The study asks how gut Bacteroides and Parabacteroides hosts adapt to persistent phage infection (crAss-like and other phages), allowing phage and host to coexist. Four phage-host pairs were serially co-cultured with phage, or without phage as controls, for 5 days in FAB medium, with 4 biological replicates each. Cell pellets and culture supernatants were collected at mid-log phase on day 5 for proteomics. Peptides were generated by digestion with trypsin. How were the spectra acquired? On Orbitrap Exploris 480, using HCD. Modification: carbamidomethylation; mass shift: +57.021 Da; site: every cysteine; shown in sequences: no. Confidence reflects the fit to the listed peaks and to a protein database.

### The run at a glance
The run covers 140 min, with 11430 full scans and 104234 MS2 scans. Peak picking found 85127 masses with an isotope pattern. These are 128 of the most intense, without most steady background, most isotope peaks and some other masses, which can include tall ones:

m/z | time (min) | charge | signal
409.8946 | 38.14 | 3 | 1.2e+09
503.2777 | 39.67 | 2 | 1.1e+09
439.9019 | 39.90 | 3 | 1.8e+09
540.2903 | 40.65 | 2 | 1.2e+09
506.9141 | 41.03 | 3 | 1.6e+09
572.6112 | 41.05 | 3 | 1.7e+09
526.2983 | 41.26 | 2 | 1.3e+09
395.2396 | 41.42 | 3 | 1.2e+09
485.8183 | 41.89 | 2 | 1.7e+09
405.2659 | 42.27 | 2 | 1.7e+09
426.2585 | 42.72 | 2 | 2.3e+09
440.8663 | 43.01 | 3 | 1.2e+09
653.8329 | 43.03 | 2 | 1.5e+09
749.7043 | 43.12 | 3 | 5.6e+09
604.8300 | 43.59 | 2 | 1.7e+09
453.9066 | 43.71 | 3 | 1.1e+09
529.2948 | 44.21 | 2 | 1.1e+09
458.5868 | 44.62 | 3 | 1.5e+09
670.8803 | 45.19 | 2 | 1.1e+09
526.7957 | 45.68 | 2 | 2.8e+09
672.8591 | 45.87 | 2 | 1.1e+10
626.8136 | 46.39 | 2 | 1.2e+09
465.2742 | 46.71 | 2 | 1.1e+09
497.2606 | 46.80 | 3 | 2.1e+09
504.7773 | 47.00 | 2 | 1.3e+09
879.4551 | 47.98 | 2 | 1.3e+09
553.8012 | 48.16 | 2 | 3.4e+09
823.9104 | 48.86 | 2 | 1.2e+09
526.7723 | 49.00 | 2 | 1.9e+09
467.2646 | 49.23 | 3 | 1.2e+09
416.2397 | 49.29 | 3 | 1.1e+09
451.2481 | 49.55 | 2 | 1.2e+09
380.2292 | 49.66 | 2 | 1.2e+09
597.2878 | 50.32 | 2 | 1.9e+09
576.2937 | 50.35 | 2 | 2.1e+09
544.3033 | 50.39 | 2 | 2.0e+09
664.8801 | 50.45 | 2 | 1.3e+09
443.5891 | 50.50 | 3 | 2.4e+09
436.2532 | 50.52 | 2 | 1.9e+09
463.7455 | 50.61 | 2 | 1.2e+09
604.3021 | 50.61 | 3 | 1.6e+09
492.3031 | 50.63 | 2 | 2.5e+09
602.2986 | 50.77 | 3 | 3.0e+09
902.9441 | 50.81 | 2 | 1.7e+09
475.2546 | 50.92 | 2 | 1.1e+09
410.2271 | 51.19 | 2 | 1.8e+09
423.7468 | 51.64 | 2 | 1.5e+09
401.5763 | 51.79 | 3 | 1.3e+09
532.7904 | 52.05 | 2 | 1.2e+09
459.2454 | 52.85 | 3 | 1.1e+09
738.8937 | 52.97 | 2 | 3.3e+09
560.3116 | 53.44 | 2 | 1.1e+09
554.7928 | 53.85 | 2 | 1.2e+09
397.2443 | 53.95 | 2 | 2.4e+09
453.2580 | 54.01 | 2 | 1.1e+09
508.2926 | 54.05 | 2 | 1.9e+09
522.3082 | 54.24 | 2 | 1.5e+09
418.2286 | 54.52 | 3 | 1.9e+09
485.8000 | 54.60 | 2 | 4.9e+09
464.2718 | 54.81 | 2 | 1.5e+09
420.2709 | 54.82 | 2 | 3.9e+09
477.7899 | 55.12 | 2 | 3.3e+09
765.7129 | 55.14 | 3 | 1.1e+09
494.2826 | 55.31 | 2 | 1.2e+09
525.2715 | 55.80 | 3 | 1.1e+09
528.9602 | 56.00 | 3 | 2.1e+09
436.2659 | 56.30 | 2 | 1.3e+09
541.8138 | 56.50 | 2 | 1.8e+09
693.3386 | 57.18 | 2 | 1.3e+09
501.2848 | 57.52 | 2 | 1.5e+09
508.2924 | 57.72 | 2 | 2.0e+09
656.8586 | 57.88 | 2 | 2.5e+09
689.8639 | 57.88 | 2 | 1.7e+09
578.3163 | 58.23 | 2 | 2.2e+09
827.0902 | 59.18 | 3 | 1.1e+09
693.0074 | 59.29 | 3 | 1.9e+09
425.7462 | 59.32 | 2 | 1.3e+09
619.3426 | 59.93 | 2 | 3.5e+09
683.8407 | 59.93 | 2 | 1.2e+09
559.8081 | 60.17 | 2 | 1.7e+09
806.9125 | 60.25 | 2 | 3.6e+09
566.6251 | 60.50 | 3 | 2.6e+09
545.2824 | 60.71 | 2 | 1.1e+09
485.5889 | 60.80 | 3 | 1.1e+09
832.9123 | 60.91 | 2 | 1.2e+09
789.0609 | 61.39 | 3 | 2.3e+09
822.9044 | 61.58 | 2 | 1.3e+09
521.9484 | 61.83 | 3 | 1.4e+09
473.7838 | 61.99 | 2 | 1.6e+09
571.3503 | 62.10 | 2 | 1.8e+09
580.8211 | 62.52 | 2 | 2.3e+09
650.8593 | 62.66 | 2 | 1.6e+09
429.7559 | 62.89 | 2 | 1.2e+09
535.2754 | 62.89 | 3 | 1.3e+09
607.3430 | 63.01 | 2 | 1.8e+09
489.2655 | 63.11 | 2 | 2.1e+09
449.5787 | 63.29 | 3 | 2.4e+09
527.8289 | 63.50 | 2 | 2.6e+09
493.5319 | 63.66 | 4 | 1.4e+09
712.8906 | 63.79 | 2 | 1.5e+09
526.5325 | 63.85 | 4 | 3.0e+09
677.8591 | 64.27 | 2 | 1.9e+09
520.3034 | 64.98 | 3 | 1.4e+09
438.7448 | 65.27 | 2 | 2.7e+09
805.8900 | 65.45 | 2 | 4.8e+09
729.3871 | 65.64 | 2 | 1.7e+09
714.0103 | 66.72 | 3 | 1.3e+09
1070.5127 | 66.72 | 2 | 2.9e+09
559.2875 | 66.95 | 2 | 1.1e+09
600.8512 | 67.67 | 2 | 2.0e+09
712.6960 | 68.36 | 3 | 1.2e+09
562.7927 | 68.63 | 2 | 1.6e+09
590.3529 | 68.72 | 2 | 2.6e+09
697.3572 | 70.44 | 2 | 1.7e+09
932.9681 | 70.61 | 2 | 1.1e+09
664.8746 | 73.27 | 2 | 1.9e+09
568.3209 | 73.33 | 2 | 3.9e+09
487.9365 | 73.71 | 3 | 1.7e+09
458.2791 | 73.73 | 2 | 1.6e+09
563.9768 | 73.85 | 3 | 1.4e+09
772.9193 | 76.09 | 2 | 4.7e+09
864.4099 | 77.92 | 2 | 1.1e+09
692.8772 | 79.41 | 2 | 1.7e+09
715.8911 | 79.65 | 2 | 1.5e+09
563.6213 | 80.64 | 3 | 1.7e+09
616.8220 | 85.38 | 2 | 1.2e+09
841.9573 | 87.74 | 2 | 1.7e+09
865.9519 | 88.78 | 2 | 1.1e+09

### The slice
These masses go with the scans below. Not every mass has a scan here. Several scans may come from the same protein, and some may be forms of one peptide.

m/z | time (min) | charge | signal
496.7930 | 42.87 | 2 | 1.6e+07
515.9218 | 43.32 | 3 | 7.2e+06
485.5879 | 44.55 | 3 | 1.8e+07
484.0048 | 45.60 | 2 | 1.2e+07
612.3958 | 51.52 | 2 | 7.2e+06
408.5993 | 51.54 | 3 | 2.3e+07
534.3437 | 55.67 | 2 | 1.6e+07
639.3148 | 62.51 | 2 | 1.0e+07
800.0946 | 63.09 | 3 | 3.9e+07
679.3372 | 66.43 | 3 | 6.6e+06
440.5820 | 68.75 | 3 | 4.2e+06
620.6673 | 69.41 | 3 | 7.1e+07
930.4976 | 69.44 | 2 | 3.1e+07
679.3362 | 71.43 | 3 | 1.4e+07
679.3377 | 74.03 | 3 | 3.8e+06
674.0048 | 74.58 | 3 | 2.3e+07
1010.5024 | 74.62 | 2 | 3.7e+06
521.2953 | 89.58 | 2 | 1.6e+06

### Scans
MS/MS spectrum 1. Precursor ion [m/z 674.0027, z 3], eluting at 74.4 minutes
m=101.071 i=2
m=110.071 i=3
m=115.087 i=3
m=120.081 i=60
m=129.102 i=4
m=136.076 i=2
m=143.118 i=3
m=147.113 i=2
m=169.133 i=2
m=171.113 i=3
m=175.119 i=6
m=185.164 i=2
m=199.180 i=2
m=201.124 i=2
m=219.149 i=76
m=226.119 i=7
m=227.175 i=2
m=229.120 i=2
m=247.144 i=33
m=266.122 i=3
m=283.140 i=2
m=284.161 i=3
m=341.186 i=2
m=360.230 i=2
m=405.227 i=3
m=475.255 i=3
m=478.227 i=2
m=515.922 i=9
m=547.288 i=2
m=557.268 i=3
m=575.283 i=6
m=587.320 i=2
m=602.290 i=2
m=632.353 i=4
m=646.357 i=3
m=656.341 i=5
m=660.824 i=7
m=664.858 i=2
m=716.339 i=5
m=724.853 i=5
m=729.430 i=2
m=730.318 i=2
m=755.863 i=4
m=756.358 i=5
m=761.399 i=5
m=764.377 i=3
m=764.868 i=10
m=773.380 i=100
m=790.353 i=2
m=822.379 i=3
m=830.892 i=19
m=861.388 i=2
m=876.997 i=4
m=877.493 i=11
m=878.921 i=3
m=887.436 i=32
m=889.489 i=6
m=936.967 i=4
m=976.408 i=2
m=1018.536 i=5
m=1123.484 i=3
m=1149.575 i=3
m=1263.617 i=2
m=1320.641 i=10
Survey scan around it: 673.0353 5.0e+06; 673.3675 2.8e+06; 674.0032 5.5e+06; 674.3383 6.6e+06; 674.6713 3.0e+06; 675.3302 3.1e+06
Leading candidate: FVLDPQGNMEKENLMVR
Estimated probability: 0.99
From: Carbamoyl-phosphate synthase (Glutamine-hydrolyzing) large subunit (carB, A0AAQ0LNT8, Bacteroides intestinalis)
Matched peaks: y1 at 175.119, y3 at 405.227, y5 at 632.353, y6 at 761.399, y7 at 889.489, y8 at 1018.536, y9 at 1149.575, y10 at 1263.617, y11 at 1320.641, y11^2+ at 660.824, y12^2+ at 724.853, y13^2+ at 773.380, y14^2+ at 830.892, y15^2+ at 887.436, y16^2+ at 936.967, b2 at 247.144, b3 at 360.230, b4 at 475.255, y12-NH3^2+ at 716.339, y13-H2O^2+ at 764.377, y13-NH3^2+ at 764.868, y14-NH3^2+ at 822.379, y15-NH3^2+ at 878.921, a2 at 219.149, int(LD-CO) at 201.124, int(PQ) at 226.119, int(LD) at 229.120, int(PQG) at 283.140, Imm-Q at 101.071, Imm-F at 120.081

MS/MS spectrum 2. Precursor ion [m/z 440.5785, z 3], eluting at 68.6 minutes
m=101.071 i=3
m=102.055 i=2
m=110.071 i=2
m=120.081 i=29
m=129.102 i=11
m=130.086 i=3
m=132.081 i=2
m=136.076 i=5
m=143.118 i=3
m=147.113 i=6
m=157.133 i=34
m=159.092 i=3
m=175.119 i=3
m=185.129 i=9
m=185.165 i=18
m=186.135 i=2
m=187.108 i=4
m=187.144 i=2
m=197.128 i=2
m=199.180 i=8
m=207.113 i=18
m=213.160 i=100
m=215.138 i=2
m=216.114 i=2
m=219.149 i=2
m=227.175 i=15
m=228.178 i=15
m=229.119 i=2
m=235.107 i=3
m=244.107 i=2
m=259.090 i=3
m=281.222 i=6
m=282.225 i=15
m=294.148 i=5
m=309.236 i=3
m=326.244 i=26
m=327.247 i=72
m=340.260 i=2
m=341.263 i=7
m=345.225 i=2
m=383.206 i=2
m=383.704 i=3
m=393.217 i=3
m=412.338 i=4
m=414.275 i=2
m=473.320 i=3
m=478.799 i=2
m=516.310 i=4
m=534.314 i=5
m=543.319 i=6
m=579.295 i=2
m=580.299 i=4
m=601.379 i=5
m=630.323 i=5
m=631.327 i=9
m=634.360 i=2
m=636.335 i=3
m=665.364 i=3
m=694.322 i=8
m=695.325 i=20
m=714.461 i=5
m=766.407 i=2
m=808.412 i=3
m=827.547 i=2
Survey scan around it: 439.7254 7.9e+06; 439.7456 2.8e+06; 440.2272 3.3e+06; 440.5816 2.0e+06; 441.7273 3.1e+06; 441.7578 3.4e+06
Leading candidate: SFEEIIQKGLR
Estimated probability: 0.90
From: Carbamoyl-phosphate synthase (Glutamine-hydrolyzing) large subunit (carB, A0AAQ0LNT8, Bacteroides intestinalis)
Matched peaks: y1 at 175.119, y3 at 345.225, y4 at 473.320, y5 at 601.379, y6 at 714.461, y7 at 827.547, y7^2+ at 414.275, y8^2+ at 478.799, y9^2+ at 543.319, b2 at 235.107, y9-H2O^2+ at 534.314, a2 at 207.113, Imm-Q at 101.071, Imm-E at 102.055, Imm-F at 120.081

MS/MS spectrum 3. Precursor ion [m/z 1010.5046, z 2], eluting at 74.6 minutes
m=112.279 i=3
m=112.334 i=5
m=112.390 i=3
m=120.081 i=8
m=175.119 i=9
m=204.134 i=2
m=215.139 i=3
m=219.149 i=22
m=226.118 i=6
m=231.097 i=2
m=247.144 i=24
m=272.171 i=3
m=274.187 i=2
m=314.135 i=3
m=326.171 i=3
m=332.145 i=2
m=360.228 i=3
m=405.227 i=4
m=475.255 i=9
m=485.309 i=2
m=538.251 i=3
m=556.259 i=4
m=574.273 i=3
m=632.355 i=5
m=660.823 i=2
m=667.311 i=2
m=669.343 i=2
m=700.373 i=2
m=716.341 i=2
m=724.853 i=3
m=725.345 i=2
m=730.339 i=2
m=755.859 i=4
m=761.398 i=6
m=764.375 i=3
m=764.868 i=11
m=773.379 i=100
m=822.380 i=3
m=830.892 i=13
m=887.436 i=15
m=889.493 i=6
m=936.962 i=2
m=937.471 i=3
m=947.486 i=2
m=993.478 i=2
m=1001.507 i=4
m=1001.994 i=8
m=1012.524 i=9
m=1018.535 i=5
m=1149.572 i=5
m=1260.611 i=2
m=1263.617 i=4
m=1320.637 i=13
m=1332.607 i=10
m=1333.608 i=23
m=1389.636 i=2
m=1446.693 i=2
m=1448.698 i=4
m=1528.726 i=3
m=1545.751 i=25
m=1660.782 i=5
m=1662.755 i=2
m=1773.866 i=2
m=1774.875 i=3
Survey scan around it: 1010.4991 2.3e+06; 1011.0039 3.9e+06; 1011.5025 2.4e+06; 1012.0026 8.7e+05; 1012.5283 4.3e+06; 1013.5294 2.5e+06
Same neutral mass as scan 1, at another charge and at about the same time. The peaks in common include scan 1's y10, y11, y11^2+, y12^2+, y13^2+, y14^2+, y15^2+ and y16^2+.
Leading candidate: FVLDPQGNMEKENLMVR
Estimated probability: 0.99
From: Carbamoyl-phosphate synthase (Glutamine-hydrolyzing) large subunit (carB, A0AAQ0LNT8, Bacteroides intestinalis)
Matched peaks: y1 at 175.119, y2 at 274.187, y3 at 405.227, y5 at 632.355, y6 at 761.398, y7 at 889.493, y8 at 1018.535, y9 at 1149.572, y10 at 1263.617, y11 at 1320.637, y11^2+ at 660.823, y12 at 1448.698, y12^2+ at 724.853, y13 at 1545.751, y13^2+ at 773.379, y14 at 1660.782, y14^2+ at 830.892, y15 at 1773.866, y15^2+ at 887.436, y16^2+ at 936.962, b2 at 247.144, b3 at 360.228, b4 at 475.255, b6 at 700.373, y12-NH3^2+ at 716.341, y13-NH3 at 1528.726, y13-H2O^2+ at 764.375, y13-NH3^2+ at 764.868, y14-NH3^2+ at 822.380, a2 at 219.149, p-H2O^2+ at 1001.507, p-NH3^2+ at 1001.994, int(PQ) at 226.118, int(LDP) at 326.171, Imm-F at 120.081, y16^2+ isotope at 937.471, y15 isotope at 1774.875

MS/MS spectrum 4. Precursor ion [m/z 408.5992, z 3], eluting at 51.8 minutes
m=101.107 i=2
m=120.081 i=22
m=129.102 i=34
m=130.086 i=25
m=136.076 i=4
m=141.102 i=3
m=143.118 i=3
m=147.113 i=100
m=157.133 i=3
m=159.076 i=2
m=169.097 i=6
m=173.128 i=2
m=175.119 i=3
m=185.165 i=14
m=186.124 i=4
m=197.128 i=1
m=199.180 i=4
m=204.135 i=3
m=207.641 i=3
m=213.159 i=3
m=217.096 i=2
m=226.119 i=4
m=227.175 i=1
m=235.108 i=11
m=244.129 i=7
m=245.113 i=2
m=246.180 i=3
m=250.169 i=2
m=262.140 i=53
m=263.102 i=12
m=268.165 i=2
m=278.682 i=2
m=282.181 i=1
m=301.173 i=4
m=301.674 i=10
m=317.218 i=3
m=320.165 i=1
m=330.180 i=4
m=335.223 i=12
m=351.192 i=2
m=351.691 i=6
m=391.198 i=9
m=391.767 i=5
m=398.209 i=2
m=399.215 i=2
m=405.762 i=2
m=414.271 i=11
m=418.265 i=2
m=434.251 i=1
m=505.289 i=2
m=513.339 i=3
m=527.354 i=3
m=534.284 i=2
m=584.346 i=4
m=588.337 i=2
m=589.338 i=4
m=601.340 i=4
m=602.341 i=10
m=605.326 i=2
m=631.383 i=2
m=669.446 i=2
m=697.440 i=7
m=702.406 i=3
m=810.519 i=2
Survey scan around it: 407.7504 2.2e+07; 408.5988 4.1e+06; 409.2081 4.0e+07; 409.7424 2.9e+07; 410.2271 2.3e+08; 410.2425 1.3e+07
Leading candidate: RKELGILPAVK
Estimated probability: 0.99
From: Carbamoyl-phosphate synthase (Glutamine-hydrolyzing) large subunit (carB, A0AAQ0LNT8, Bacteroides intestinalis)
Matched peaks: y1 at 147.113, y2 at 246.180, y3 at 317.218, y4 at 414.271, y4^2+ at 207.641, y5 at 527.354, b5 at 584.346, b6 at 697.440, b7 at 810.519, b7^2+ at 405.762, y1-H2O at 129.102, y1-NH3 at 130.086, int(PAV) at 268.165, int(LPA) at 282.181, Imm-K at 101.107

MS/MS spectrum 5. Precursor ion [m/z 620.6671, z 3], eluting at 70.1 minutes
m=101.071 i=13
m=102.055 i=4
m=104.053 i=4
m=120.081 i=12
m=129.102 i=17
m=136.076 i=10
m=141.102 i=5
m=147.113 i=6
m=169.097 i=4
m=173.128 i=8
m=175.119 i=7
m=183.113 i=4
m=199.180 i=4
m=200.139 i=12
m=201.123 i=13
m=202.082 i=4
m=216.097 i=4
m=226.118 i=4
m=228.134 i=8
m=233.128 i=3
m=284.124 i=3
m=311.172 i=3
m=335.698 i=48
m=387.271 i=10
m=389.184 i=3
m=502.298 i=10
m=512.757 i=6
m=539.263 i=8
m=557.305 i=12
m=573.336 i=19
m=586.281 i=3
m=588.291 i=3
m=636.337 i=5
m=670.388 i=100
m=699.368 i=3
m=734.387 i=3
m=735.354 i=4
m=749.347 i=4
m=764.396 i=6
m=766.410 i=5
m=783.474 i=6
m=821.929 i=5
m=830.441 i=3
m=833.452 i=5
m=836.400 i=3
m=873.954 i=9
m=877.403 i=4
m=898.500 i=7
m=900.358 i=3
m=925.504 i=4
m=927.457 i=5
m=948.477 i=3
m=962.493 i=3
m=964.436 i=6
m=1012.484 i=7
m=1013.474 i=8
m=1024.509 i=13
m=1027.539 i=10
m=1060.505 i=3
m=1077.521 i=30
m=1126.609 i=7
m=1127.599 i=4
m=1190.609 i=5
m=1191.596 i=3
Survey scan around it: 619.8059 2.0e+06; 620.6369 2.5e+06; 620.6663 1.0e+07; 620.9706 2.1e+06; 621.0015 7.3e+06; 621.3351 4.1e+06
Leading candidate: LSQYNKVEDIPADVLR
Estimated probability: 0.99
From: Carbamoyl-phosphate synthase (Glutamine-hydrolyzing) large subunit (carB, A0AAQ0LNT8, Bacteroides intestinalis)
Matched peaks: y1 at 175.119, y3 at 387.271, y4 at 502.298, y5 at 573.336, y6 at 670.388, y6^2+ at 335.698, y7 at 783.474, y8 at 898.500, y9 at 1027.539, y10 at 1126.609, y13^2+ at 766.410, y14^2+ at 830.441, y15^2+ at 873.954, b2 at 201.123, b6 at 734.387, b7 at 833.452, b8 at 962.493, b9 at 1077.521, b9^2+ at 539.263, b10 at 1190.609, y14-NH3^2+ at 821.929, b2-H2O at 183.113, b3-H2O at 311.172, a2 at 173.128, int(PA-CO) at 141.102, int(PA) at 169.097, int(SQ) at 216.097, int(PAD) at 284.124, Imm-Q at 101.071, Imm-E at 102.055, Imm-Y at 136.076
Probably mixed in: MKVDNFTPYQFNEVK (3+), giving y1 at 147.113, y5 at 636.337, b6 at 735.354, y6 at 764.396, b7 at 836.400, y7 at 927.457, y8 at 1024.509

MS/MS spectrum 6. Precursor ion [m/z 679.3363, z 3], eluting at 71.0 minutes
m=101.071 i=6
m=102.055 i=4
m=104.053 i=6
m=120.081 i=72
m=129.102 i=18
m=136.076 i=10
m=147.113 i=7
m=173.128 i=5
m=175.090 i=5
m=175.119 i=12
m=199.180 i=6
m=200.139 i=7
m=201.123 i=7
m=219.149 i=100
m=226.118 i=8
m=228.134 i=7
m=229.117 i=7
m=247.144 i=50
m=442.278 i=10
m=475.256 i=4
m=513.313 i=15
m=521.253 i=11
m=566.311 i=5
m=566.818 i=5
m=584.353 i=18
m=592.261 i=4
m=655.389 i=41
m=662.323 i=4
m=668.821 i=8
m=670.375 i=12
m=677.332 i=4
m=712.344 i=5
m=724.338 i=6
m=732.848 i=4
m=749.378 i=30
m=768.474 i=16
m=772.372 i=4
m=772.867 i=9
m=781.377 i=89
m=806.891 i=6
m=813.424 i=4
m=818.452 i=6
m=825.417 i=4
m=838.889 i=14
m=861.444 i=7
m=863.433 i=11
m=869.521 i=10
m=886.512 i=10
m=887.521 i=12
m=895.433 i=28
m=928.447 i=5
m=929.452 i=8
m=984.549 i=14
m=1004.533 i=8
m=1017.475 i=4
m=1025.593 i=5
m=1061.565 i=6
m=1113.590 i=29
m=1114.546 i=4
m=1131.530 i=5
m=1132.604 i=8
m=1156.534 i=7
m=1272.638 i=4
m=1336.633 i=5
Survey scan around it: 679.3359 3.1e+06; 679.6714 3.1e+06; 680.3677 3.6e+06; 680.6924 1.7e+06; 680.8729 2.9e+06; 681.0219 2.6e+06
Against scan 3, this peptide measures about 15.99 Da heavier. Recurring here: scan 3's b2, b4 and y1. Shifted by that mass, divided by the ion's charge: scan 3's y11 to 1336.633, y11^2+ to 668.821, y12^2+ to 732.848, y13^2+ to 781.377, y14^2+ to 838.889.
Leading candidate: FVLDPQGNM(+15.99)EKENLMVR
Estimated probability: 0.55
Competing matches: FVLDPQGNMEKENLM(+15.99)VR, probability 0.35
The site of the modification is ambiguous.
From: Carbamoyl-phosphate synthase (Glutamine-hydrolyzing) large subunit (carB, A0AAQ0LNT8, Bacteroides intestinalis)
Matched peaks, assuming the first: y1 at 175.119, y11 at 1336.633, y11^2+ at 668.821, y12^2+ at 732.848, y13^2+ at 781.377, y14^2+ at 838.889, y15^2+ at 895.433, b2 at 247.144, b4 at 475.256, y11-CH4SO at 1272.638, y12-NH3^2+ at 724.338, y13-CH4SO^2+ at 749.378, y13-H2O^2+ at 772.372, y13-NH3^2+ at 772.867, y14-CH4SO^2+ at 806.891, y15-CH4SO^2+ at 863.433, a2 at 219.149, int(NL-CO) at 200.139, int(LD-CO) at 201.123, int(PQ) at 226.118, int(NL) at 228.134, int(LD) at 229.117, Imm-Q at 101.071, Imm-E at 102.055, Imm-M at 104.053, Imm-F at 120.081

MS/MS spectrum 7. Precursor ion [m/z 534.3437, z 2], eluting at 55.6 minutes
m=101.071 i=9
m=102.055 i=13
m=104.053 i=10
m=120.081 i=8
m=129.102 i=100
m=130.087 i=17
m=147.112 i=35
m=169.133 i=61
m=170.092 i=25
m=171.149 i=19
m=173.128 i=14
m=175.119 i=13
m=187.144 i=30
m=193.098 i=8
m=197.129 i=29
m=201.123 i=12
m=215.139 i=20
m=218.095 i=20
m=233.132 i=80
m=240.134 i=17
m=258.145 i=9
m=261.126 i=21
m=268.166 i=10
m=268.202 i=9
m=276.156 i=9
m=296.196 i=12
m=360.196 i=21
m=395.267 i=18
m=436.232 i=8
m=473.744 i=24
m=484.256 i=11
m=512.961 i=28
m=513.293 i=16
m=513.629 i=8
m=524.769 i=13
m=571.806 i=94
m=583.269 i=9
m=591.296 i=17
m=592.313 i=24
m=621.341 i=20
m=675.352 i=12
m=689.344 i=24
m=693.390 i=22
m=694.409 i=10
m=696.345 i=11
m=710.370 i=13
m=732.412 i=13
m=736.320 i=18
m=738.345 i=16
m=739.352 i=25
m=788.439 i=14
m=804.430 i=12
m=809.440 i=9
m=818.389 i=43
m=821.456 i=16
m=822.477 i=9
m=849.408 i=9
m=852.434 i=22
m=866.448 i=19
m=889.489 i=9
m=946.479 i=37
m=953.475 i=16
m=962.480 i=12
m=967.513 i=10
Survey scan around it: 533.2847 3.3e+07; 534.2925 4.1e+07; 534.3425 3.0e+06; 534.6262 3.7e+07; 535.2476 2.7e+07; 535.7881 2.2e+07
Leading candidate: KELGILPAVK
Estimated probability: 0.60
From: Carbamoyl-phosphate synthase (Glutamine-hydrolyzing) large subunit (carB, A0AAQ0LNT8, Bacteroides intestinalis), if the peptide is right
Matched peaks: y1 at 147.112, b2 at 258.145, y1-H2O at 129.102, y1-NH3 at 130.087, b2-H2O at 240.134, Imm-E at 102.055
Probably mixed in: M(+15.99)IVVPVKEGENIEK (3+), giving b2 at 261.126, y2 at 276.156, b3 at 360.196, y6 at 689.344, y7 at 818.389, y8 at 946.479

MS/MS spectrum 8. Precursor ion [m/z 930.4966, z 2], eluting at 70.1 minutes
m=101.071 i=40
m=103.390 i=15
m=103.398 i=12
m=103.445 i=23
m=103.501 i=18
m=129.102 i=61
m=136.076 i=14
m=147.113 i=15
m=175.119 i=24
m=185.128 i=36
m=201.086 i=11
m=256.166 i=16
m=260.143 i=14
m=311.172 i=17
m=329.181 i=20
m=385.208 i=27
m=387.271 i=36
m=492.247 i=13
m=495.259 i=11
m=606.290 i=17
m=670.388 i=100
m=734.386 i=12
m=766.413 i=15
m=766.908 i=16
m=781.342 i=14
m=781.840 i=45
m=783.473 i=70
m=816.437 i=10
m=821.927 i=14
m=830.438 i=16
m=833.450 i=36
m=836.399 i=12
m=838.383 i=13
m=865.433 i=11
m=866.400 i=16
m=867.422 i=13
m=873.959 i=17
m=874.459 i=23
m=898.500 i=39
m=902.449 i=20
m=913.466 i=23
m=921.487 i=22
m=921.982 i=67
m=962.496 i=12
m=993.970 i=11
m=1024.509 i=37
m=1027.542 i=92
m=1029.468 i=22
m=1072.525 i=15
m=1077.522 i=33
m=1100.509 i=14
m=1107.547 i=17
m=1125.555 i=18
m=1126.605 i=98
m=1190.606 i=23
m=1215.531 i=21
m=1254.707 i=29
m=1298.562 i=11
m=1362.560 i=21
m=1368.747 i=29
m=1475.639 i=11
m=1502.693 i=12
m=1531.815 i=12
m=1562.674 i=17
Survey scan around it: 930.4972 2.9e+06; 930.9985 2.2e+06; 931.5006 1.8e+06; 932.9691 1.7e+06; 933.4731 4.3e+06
The same neutral mass as scan 5, at another charge and at about the same time. Recurring here: that scan's y6, y7, y8, y9, y10, y13^2+, y14^2+ and y15^2+.
Leading candidate: LSQYNKVEDIPADVLR
Estimated probability: 0.99
From: Carbamoyl-phosphate synthase (Glutamine-hydrolyzing) large subunit (carB, A0AAQ0LNT8, Bacteroides intestinalis)
Matched peaks: y1 at 175.119, y3 at 387.271, y6 at 670.388, y7 at 783.473, y8 at 898.500, y9 at 1027.542, y10 at 1126.605, y11 at 1254.707, y12 at 1368.747, y13 at 1531.815, y13^2+ at 766.413, y14^2+ at 830.438, y15^2+ at 873.959, b3 at 329.181, b4 at 492.247, b5 at 606.290, b6 at 734.386, b7 at 833.450, b8 at 962.496, b9 at 1077.522, b10 at 1190.606, y14-NH3^2+ at 821.927, y15-NH3^2+ at 865.433, b3-H2O at 311.172, p-H2O^2+ at 921.487, p-NH3^2+ at 921.982, Imm-Q at 101.071, Imm-Y at 136.076, y13^2+ isotope at 766.908, y15^2+ isotope at 874.459

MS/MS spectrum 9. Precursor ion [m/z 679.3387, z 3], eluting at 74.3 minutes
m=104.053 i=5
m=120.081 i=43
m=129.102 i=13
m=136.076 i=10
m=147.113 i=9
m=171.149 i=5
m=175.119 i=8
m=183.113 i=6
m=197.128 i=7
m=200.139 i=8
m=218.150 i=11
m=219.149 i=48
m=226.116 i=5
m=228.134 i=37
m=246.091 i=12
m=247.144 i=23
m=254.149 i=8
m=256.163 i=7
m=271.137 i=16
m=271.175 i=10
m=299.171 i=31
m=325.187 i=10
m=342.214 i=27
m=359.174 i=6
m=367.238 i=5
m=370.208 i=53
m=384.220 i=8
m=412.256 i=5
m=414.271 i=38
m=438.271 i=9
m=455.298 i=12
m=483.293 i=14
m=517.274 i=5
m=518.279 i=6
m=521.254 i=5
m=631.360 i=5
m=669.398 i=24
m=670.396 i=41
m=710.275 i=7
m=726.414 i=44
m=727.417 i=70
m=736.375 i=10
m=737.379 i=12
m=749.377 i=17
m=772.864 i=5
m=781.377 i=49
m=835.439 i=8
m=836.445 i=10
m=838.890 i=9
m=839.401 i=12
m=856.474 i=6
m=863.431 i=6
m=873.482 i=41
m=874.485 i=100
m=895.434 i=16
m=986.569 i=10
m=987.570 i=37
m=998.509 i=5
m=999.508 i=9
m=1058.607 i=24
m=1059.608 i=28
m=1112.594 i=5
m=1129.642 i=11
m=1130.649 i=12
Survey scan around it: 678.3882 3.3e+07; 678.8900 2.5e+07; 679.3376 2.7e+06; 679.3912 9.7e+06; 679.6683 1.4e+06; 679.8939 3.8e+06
Leading candidate: FVLDPQGNMEKENLM(+15.99)VR
Estimated probability: 0.45
Competing matches: FVLDPQGNM(+15.99)EKENLMVR, probability 0.45
The site of the modification is ambiguous.
From: Carbamoyl-phosphate synthase (Glutamine-hydrolyzing) large subunit (carB, A0AAQ0LNT8, Bacteroides intestinalis)
Matched peaks, assuming the first: y1 at 175.119, y13^2+ at 781.377, y14^2+ at 838.890, y15^2+ at 895.434, b2 at 247.144, y13-CH4SO^2+ at 749.377, y13-NH3^2+ at 772.864, y15-CH4SO^2+ at 863.431, b3-H2O at 342.214, a2 at 219.149, Imm-M at 104.053, Imm-F at 120.081
Probably mixed in: AGVAAIFGPGTPVAK (2+), giving y1 at 147.113, y2 at 218.150, b3 at 228.134, b4 at 299.171, b5 at 370.208, y4 at 414.271, b6 at 483.293, y8 at 726.414, y9 at 873.482, y10 at 986.569

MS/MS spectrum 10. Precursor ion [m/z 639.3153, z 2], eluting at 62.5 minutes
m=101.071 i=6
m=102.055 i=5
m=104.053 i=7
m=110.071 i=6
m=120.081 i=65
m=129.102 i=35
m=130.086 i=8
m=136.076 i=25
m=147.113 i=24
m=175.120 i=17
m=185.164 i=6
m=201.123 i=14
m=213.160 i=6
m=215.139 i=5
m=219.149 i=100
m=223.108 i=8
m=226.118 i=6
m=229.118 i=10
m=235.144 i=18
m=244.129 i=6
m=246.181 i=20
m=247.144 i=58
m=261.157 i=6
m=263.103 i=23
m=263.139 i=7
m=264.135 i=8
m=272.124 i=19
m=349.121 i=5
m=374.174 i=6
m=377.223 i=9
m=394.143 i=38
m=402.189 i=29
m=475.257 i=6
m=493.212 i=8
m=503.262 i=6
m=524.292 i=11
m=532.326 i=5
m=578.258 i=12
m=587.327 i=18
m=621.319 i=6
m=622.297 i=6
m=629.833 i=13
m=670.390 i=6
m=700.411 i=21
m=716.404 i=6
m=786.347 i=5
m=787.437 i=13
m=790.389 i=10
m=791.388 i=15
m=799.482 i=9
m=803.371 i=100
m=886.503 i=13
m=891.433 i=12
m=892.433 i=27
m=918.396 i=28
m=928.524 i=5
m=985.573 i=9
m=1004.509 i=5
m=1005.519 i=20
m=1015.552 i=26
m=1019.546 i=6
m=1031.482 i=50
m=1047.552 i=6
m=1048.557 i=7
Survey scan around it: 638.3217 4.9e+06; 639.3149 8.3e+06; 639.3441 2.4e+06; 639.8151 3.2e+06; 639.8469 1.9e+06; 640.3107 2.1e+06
Against scan 1, the neutral mass is about 742.37 Da lighter. Shared peaks include that scan's b2 and b4. Moved by the same mass, divided by the ion's charge: scan 1's y11 to 578.258 (y5 here), y13^2+ to 402.189 (y7^2+ here).
Leading candidate: FVLDPQGNMEK
Estimated probability: 0.99
From: Carbamoyl-phosphate synthase (Glutamine-hydrolyzing) large subunit (carB, A0AAQ0LNT8, Bacteroides intestinalis)
Matched peaks: y1 at 147.113, y5 at 578.258, y7 at 803.371, y7^2+ at 402.189, y8 at 918.396, y9 at 1031.482, b2 at 247.144, b4 at 475.257, y1-H2O at 129.102, y1-NH3 at 130.086, y7-NH3 at 786.347, a2 at 219.149, int(VL-CO) at 185.164, int(LD-CO) at 201.123, int(VL) at 213.160, int(PQ) at 226.118, int(LD) at 229.118, Imm-Q at 101.071, Imm-E at 102.055, Imm-M at 104.053, Imm-F at 120.081
Probably mixed in: VYSEVIGNIQR (2+), giving y1 at 175.120, b2 at 263.139, y5 at 587.327, y6 at 700.411, y7 at 799.482, y8 at 928.524, y9 at 1015.552

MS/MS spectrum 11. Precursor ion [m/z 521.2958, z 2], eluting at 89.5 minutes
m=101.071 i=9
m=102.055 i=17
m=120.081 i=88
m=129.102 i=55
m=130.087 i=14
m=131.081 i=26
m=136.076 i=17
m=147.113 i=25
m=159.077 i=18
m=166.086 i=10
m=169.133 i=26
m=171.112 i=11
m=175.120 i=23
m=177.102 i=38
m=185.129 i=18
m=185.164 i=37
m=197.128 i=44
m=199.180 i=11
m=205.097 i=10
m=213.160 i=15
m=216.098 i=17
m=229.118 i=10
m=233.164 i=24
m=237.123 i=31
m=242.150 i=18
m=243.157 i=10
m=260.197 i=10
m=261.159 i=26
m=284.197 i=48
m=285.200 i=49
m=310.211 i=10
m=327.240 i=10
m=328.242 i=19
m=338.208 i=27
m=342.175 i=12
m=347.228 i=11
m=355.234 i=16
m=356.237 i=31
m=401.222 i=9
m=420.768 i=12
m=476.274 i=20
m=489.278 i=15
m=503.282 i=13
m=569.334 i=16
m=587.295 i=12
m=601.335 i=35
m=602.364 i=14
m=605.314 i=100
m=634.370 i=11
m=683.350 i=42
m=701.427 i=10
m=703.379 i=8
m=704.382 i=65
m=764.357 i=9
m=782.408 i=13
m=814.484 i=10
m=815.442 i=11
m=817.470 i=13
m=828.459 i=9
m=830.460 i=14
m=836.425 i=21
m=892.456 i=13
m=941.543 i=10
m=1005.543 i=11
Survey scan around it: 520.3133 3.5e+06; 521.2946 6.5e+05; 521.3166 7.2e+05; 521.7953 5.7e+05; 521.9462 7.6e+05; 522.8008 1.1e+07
Leading candidate: (-17.03)-QILVEESLK
Estimated probability: 0.99
From: Carbamoyl-phosphate synthase (Glutamine-hydrolyzing) large subunit (carB, A0AAQ0LNT8, Bacteroides intestinalis)
Matched peaks: y1 at 147.113, y2 at 260.197, y3 at 347.228, y4 at 476.274, y5 at 605.314, y6 at 704.382, y7 at 817.470, b3 at 338.208, y1-H2O at 129.102, y1-NH3 at 130.087, y5-H2O at 587.295, a2 at 197.128, a3 at 310.211, Imm-Q at 101.071, Imm-E at 102.055
Probably mixed in: SAGFPVIKDLM(+15.99)VDR (3+), giving b2 at 159.077, y1 at 175.120, b3 at 216.098, y6 at 764.357, y7 at 892.456, y8 at 1005.543

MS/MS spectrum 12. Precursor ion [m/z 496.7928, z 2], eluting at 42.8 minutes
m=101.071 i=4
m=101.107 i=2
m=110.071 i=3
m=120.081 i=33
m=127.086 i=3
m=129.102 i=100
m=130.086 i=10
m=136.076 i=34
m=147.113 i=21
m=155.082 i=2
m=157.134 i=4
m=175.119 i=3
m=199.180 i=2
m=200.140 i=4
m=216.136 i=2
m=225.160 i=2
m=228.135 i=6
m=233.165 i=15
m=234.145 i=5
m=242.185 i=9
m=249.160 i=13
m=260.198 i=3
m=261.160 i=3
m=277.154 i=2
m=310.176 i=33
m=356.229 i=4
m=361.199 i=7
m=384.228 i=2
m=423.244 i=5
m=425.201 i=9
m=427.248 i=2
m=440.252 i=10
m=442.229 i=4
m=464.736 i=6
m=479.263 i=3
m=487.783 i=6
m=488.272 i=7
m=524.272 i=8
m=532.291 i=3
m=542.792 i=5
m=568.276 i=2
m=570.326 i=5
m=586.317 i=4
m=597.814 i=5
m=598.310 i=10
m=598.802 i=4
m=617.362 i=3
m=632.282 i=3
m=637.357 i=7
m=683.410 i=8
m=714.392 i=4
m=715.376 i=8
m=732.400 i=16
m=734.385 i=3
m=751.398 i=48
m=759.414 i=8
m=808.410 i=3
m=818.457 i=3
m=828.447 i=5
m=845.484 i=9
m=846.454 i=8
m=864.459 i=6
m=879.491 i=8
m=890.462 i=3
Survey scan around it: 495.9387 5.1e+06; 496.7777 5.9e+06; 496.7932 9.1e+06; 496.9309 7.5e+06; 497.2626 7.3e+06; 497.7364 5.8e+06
Leading candidate: LKNIVDYK
Estimated probability: 0.99
From: Carbamoyl-phosphate synthase (Glutamine-hydrolyzing) large subunit (carB, A0AAQ0LNT8, Bacteroides intestinalis)
Matched peaks: y1 at 147.113, y2 at 310.176, y3 at 425.201, y4 at 524.272, y5 at 637.357, y6 at 751.398, y7 at 879.491, y7^2+ at 440.252, b2 at 242.185, b3 at 356.229, b6 at 683.410, y1-H2O at 129.102, y1-NH3 at 130.086, b2-NH3 at 225.160, p-H2O^2+ at 487.783, p-NH3^2+ at 488.272, int(NI-CO) at 200.140, int(NI) at 228.135, int(NIVD) at 442.229, Imm-K at 101.107, Imm-Y at 136.076

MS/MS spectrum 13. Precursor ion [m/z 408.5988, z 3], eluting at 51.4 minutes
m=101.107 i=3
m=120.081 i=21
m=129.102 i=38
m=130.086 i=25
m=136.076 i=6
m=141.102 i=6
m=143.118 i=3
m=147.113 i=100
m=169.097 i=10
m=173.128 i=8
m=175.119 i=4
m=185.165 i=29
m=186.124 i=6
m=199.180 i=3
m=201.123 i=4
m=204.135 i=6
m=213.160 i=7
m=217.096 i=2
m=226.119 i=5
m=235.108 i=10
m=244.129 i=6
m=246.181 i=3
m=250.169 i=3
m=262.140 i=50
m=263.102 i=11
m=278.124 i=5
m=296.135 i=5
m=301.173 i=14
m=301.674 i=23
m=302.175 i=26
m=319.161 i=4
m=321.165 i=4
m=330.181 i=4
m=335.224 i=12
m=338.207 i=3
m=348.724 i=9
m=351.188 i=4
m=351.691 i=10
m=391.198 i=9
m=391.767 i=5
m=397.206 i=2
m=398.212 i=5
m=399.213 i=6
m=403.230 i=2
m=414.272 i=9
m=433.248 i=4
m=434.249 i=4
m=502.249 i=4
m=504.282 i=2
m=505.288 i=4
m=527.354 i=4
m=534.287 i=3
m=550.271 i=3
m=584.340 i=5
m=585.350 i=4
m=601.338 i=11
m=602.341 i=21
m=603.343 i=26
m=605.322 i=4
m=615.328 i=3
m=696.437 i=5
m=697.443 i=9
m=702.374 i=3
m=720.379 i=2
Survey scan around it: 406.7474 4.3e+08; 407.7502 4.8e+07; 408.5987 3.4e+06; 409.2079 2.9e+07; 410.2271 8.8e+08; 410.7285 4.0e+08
Same precursor as scan 4 and at about the same time. Shared peaks include scan 4's b6, y1, y2, y4 and y5.
Leading candidate: RKELGILPAVK
Estimated probability: 0.99
From: Carbamoyl-phosphate synthase (Glutamine-hydrolyzing) large subunit (carB, A0AAQ0LNT8, Bacteroides intestinalis)
Matched peaks: y1 at 147.113, y2 at 246.181, y4 at 414.272, y5 at 527.354, b6 at 697.443, y1-H2O at 129.102, y1-NH3 at 130.086, Imm-K at 101.107

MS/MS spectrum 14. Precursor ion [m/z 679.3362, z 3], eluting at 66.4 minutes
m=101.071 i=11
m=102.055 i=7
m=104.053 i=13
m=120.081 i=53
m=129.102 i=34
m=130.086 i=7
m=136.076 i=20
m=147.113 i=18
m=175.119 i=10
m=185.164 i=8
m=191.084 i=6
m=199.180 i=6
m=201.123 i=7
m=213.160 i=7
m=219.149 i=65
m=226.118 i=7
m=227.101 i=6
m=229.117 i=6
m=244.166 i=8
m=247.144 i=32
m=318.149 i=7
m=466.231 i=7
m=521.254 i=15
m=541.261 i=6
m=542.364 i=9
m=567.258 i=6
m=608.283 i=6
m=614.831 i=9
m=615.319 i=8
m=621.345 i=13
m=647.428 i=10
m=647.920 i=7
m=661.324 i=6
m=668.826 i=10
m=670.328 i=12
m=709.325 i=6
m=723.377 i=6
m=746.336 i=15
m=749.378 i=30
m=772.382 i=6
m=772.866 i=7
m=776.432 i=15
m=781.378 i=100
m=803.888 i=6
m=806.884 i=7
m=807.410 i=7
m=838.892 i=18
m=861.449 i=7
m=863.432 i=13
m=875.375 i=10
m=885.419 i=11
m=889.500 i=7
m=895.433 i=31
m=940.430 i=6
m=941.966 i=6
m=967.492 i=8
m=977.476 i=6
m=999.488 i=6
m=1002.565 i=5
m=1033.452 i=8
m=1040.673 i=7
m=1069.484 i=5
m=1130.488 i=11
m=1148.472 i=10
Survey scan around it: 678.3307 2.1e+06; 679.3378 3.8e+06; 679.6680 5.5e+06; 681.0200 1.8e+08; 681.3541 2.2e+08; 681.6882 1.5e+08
Relative to scan 3, the neutral mass is about 15.99 Da heavier. Shared peaks include scan 3's b2, y1 and y7. Shifted by that mass, divided by the ion's charge: scan 3's y11^2+ to 668.826, y13^2+ to 781.378, y14^2+ to 838.892, y15^2+ to 895.433.
Leading candidate: FVLDPQGNM(+15.99)EKENLMVR
Estimated probability: 0.85
Competing matches: FVLDPQGNMEKENLM(+15.99)VR, probability 0.05
The site of the modification is ambiguous.
From: Carbamoyl-phosphate synthase (Glutamine-hydrolyzing) large subunit (carB, A0AAQ0LNT8, Bacteroides intestinalis)
Matched peaks, assuming the first: y1 at 175.119, y7 at 889.500, y11^2+ at 668.826, y13^2+ at 781.378, y14^2+ at 838.892, y15^2+ at 895.433, b2 at 247.144, y13-CH4SO^2+ at 749.378, y13-H2O^2+ at 772.382, y13-NH3^2+ at 772.866, y15-CH4SO^2+ at 863.432, b10-NH3 at 1130.488, a2 at 219.149, int(VL-CO) at 185.164, int(LD-CO) at 201.123, int(VL) at 213.160, int(PQ) at 226.118, int(LD) at 229.117, Imm-Q at 101.071, Imm-E at 102.055, Imm-M at 104.053, Imm-F at 120.081

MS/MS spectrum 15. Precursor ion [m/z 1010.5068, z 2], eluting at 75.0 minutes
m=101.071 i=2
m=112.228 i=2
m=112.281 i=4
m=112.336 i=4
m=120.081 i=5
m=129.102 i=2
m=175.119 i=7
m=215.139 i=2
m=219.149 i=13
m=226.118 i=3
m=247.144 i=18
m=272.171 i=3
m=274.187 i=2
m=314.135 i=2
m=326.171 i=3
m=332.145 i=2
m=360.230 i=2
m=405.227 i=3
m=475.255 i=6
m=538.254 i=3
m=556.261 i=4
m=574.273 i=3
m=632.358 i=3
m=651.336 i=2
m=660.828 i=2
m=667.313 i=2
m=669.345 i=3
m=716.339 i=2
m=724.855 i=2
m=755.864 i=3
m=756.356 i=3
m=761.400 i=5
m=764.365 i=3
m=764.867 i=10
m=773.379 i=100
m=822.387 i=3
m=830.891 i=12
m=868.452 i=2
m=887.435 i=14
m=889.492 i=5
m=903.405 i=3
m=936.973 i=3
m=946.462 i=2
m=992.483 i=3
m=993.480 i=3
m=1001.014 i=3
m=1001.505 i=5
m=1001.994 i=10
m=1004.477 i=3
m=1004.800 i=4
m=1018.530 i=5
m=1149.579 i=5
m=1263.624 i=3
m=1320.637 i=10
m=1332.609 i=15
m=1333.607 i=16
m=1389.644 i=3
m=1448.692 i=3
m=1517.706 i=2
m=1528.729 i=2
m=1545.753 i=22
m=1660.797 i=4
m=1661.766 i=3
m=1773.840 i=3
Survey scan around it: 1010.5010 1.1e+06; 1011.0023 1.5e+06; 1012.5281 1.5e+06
Same precursor as scan 3 and at about the same time. Recurring here: that scan's y12^2+, y13, y13^2+, y14, y14^2+, y15, y15^2+ and y16^2+.
Leading candidate: FVLDPQGNMEKENLMVR
Estimated probability: 0.99
From: Carbamoyl-phosphate synthase (Glutamine-hydrolyzing) large subunit (carB, A0AAQ0LNT8, Bacteroides intestinalis)
Matched peaks: y1 at 175.119, y2 at 274.187, y3 at 405.227, y5 at 632.358, y6 at 761.400, y7 at 889.492, y8 at 1018.530, y9 at 1149.579, y10 at 1263.624, y11 at 1320.637, y11^2+ at 660.828, y12 at 1448.692, y12^2+ at 724.855, y13 at 1545.753, y13^2+ at 773.379, y14 at 1660.797, y14^2+ at 830.891, y15 at 1773.840, y15^2+ at 887.435, y16^2+ at 936.973, b2 at 247.144, b3 at 360.230, b4 at 475.255, y12-NH3^2+ at 716.339, y13-NH3 at 1528.729, y13-H2O^2+ at 764.365, y13-NH3^2+ at 764.867, y14-NH3^2+ at 822.387, a2 at 219.149, p-H2O^2+ at 1001.505, p-NH3^2+ at 1001.994, int(PQ) at 226.118, int(LDP) at 326.171, Imm-Q at 101.071, Imm-F at 120.081

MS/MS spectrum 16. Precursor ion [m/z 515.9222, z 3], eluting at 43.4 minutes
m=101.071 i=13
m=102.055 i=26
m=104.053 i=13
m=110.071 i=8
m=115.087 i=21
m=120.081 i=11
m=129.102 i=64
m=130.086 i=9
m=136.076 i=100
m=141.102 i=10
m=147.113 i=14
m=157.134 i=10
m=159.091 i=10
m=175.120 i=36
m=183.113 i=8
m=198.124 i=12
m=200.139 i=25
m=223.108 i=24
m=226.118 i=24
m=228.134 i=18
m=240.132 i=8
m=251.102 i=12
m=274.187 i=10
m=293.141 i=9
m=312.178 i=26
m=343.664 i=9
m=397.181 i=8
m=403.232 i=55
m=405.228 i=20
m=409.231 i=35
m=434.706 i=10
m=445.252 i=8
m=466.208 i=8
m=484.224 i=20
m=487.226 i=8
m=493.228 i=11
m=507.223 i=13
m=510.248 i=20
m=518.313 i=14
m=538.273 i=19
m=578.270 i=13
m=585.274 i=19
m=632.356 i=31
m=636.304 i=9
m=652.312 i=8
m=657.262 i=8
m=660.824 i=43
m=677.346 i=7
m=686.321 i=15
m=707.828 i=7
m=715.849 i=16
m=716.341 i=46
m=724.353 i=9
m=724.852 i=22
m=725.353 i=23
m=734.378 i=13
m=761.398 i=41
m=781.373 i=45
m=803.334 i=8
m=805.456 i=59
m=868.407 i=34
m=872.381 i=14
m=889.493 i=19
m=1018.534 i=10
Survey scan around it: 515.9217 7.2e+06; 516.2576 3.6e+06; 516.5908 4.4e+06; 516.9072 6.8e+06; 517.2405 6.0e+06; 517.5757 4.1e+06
Against scan 1, this peptide measures about 474.24 Da lighter. The peaks in common include that scan's y1, y3, y5, y6, y7, y8, y11^2+ and y12^2+.
Leading candidate: PQGNMEKENLMVR
Estimated probability: 0.99
From: Carbamoyl-phosphate synthase (Glutamine-hydrolyzing) large subunit (carB, A0AAQ0LNT8, Bacteroides intestinalis)
Matched peaks: y1 at 175.120, y2 at 274.187, y3 at 405.228, y4 at 518.313, y5 at 632.356, y6 at 761.398, y7 at 889.493, y7^2+ at 445.252, y8 at 1018.534, y11^2+ at 660.824, y12^2+ at 724.852, b2 at 226.118, b4 at 397.181, b6 at 657.262, b12^2+ at 686.321, y11-NH3^2+ at 652.312, y12-H2O^2+ at 715.849, y12-NH3^2+ at 716.341, a2 at 198.124, p-NH3^3+ at 510.248, Imm-Q at 101.071, Imm-E at 102.055, Imm-M at 104.053, y12^2+ isotope at 725.353

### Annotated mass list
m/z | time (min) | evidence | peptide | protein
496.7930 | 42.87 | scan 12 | LKNIVDYK | carB
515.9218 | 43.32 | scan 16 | PQGNMEKENLMVR | carB
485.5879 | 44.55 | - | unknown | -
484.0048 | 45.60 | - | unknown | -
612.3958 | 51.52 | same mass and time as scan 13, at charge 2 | RKELGILPAVK | carB
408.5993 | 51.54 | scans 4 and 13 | RKELGILPAVK | carB
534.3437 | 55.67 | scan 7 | KELGILPAVK (uncertain) | carB, if the peptide is right
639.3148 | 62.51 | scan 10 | FVLDPQGNMEK | carB
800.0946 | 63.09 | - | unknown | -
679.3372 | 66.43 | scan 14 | FVLDPQGNM(+15.99)EKENLMVR (site uncertain) | carB
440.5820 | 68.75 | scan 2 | SFEEIIQKGLR | carB
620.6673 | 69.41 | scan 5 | LSQYNKVEDIPADVLR | carB
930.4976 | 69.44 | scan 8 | LSQYNKVEDIPADVLR | carB
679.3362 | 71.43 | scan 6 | FVLDPQGNM(+15.99)EKENLMVR (site uncertain) | carB
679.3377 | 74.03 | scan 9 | FVLDPQGNMEKENLM(+15.99)VR (site uncertain) | carB
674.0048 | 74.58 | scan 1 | FVLDPQGNMEKENLMVR | carB
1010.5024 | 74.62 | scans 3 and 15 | FVLDPQGNMEKENLMVR | carB
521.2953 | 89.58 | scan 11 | (-17.03)-QILVEESLK | carB

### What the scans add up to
- Scans 1, 2, 3, 4, 5, 6, 8, 9, 10, 11, 12, 13, 14, 15 and 16: 8 peptides of Carbamoyl-phosphate synthase (Glutamine-hydrolyzing) large subunit (carB, A0AAQ0LNT8, Bacteroides intestinalis). These scans cover residues 199-207, 383-393, 454-461, 464-479, 494-510 and 513-523 of its 1072 residues. Scan 7 may belong here too.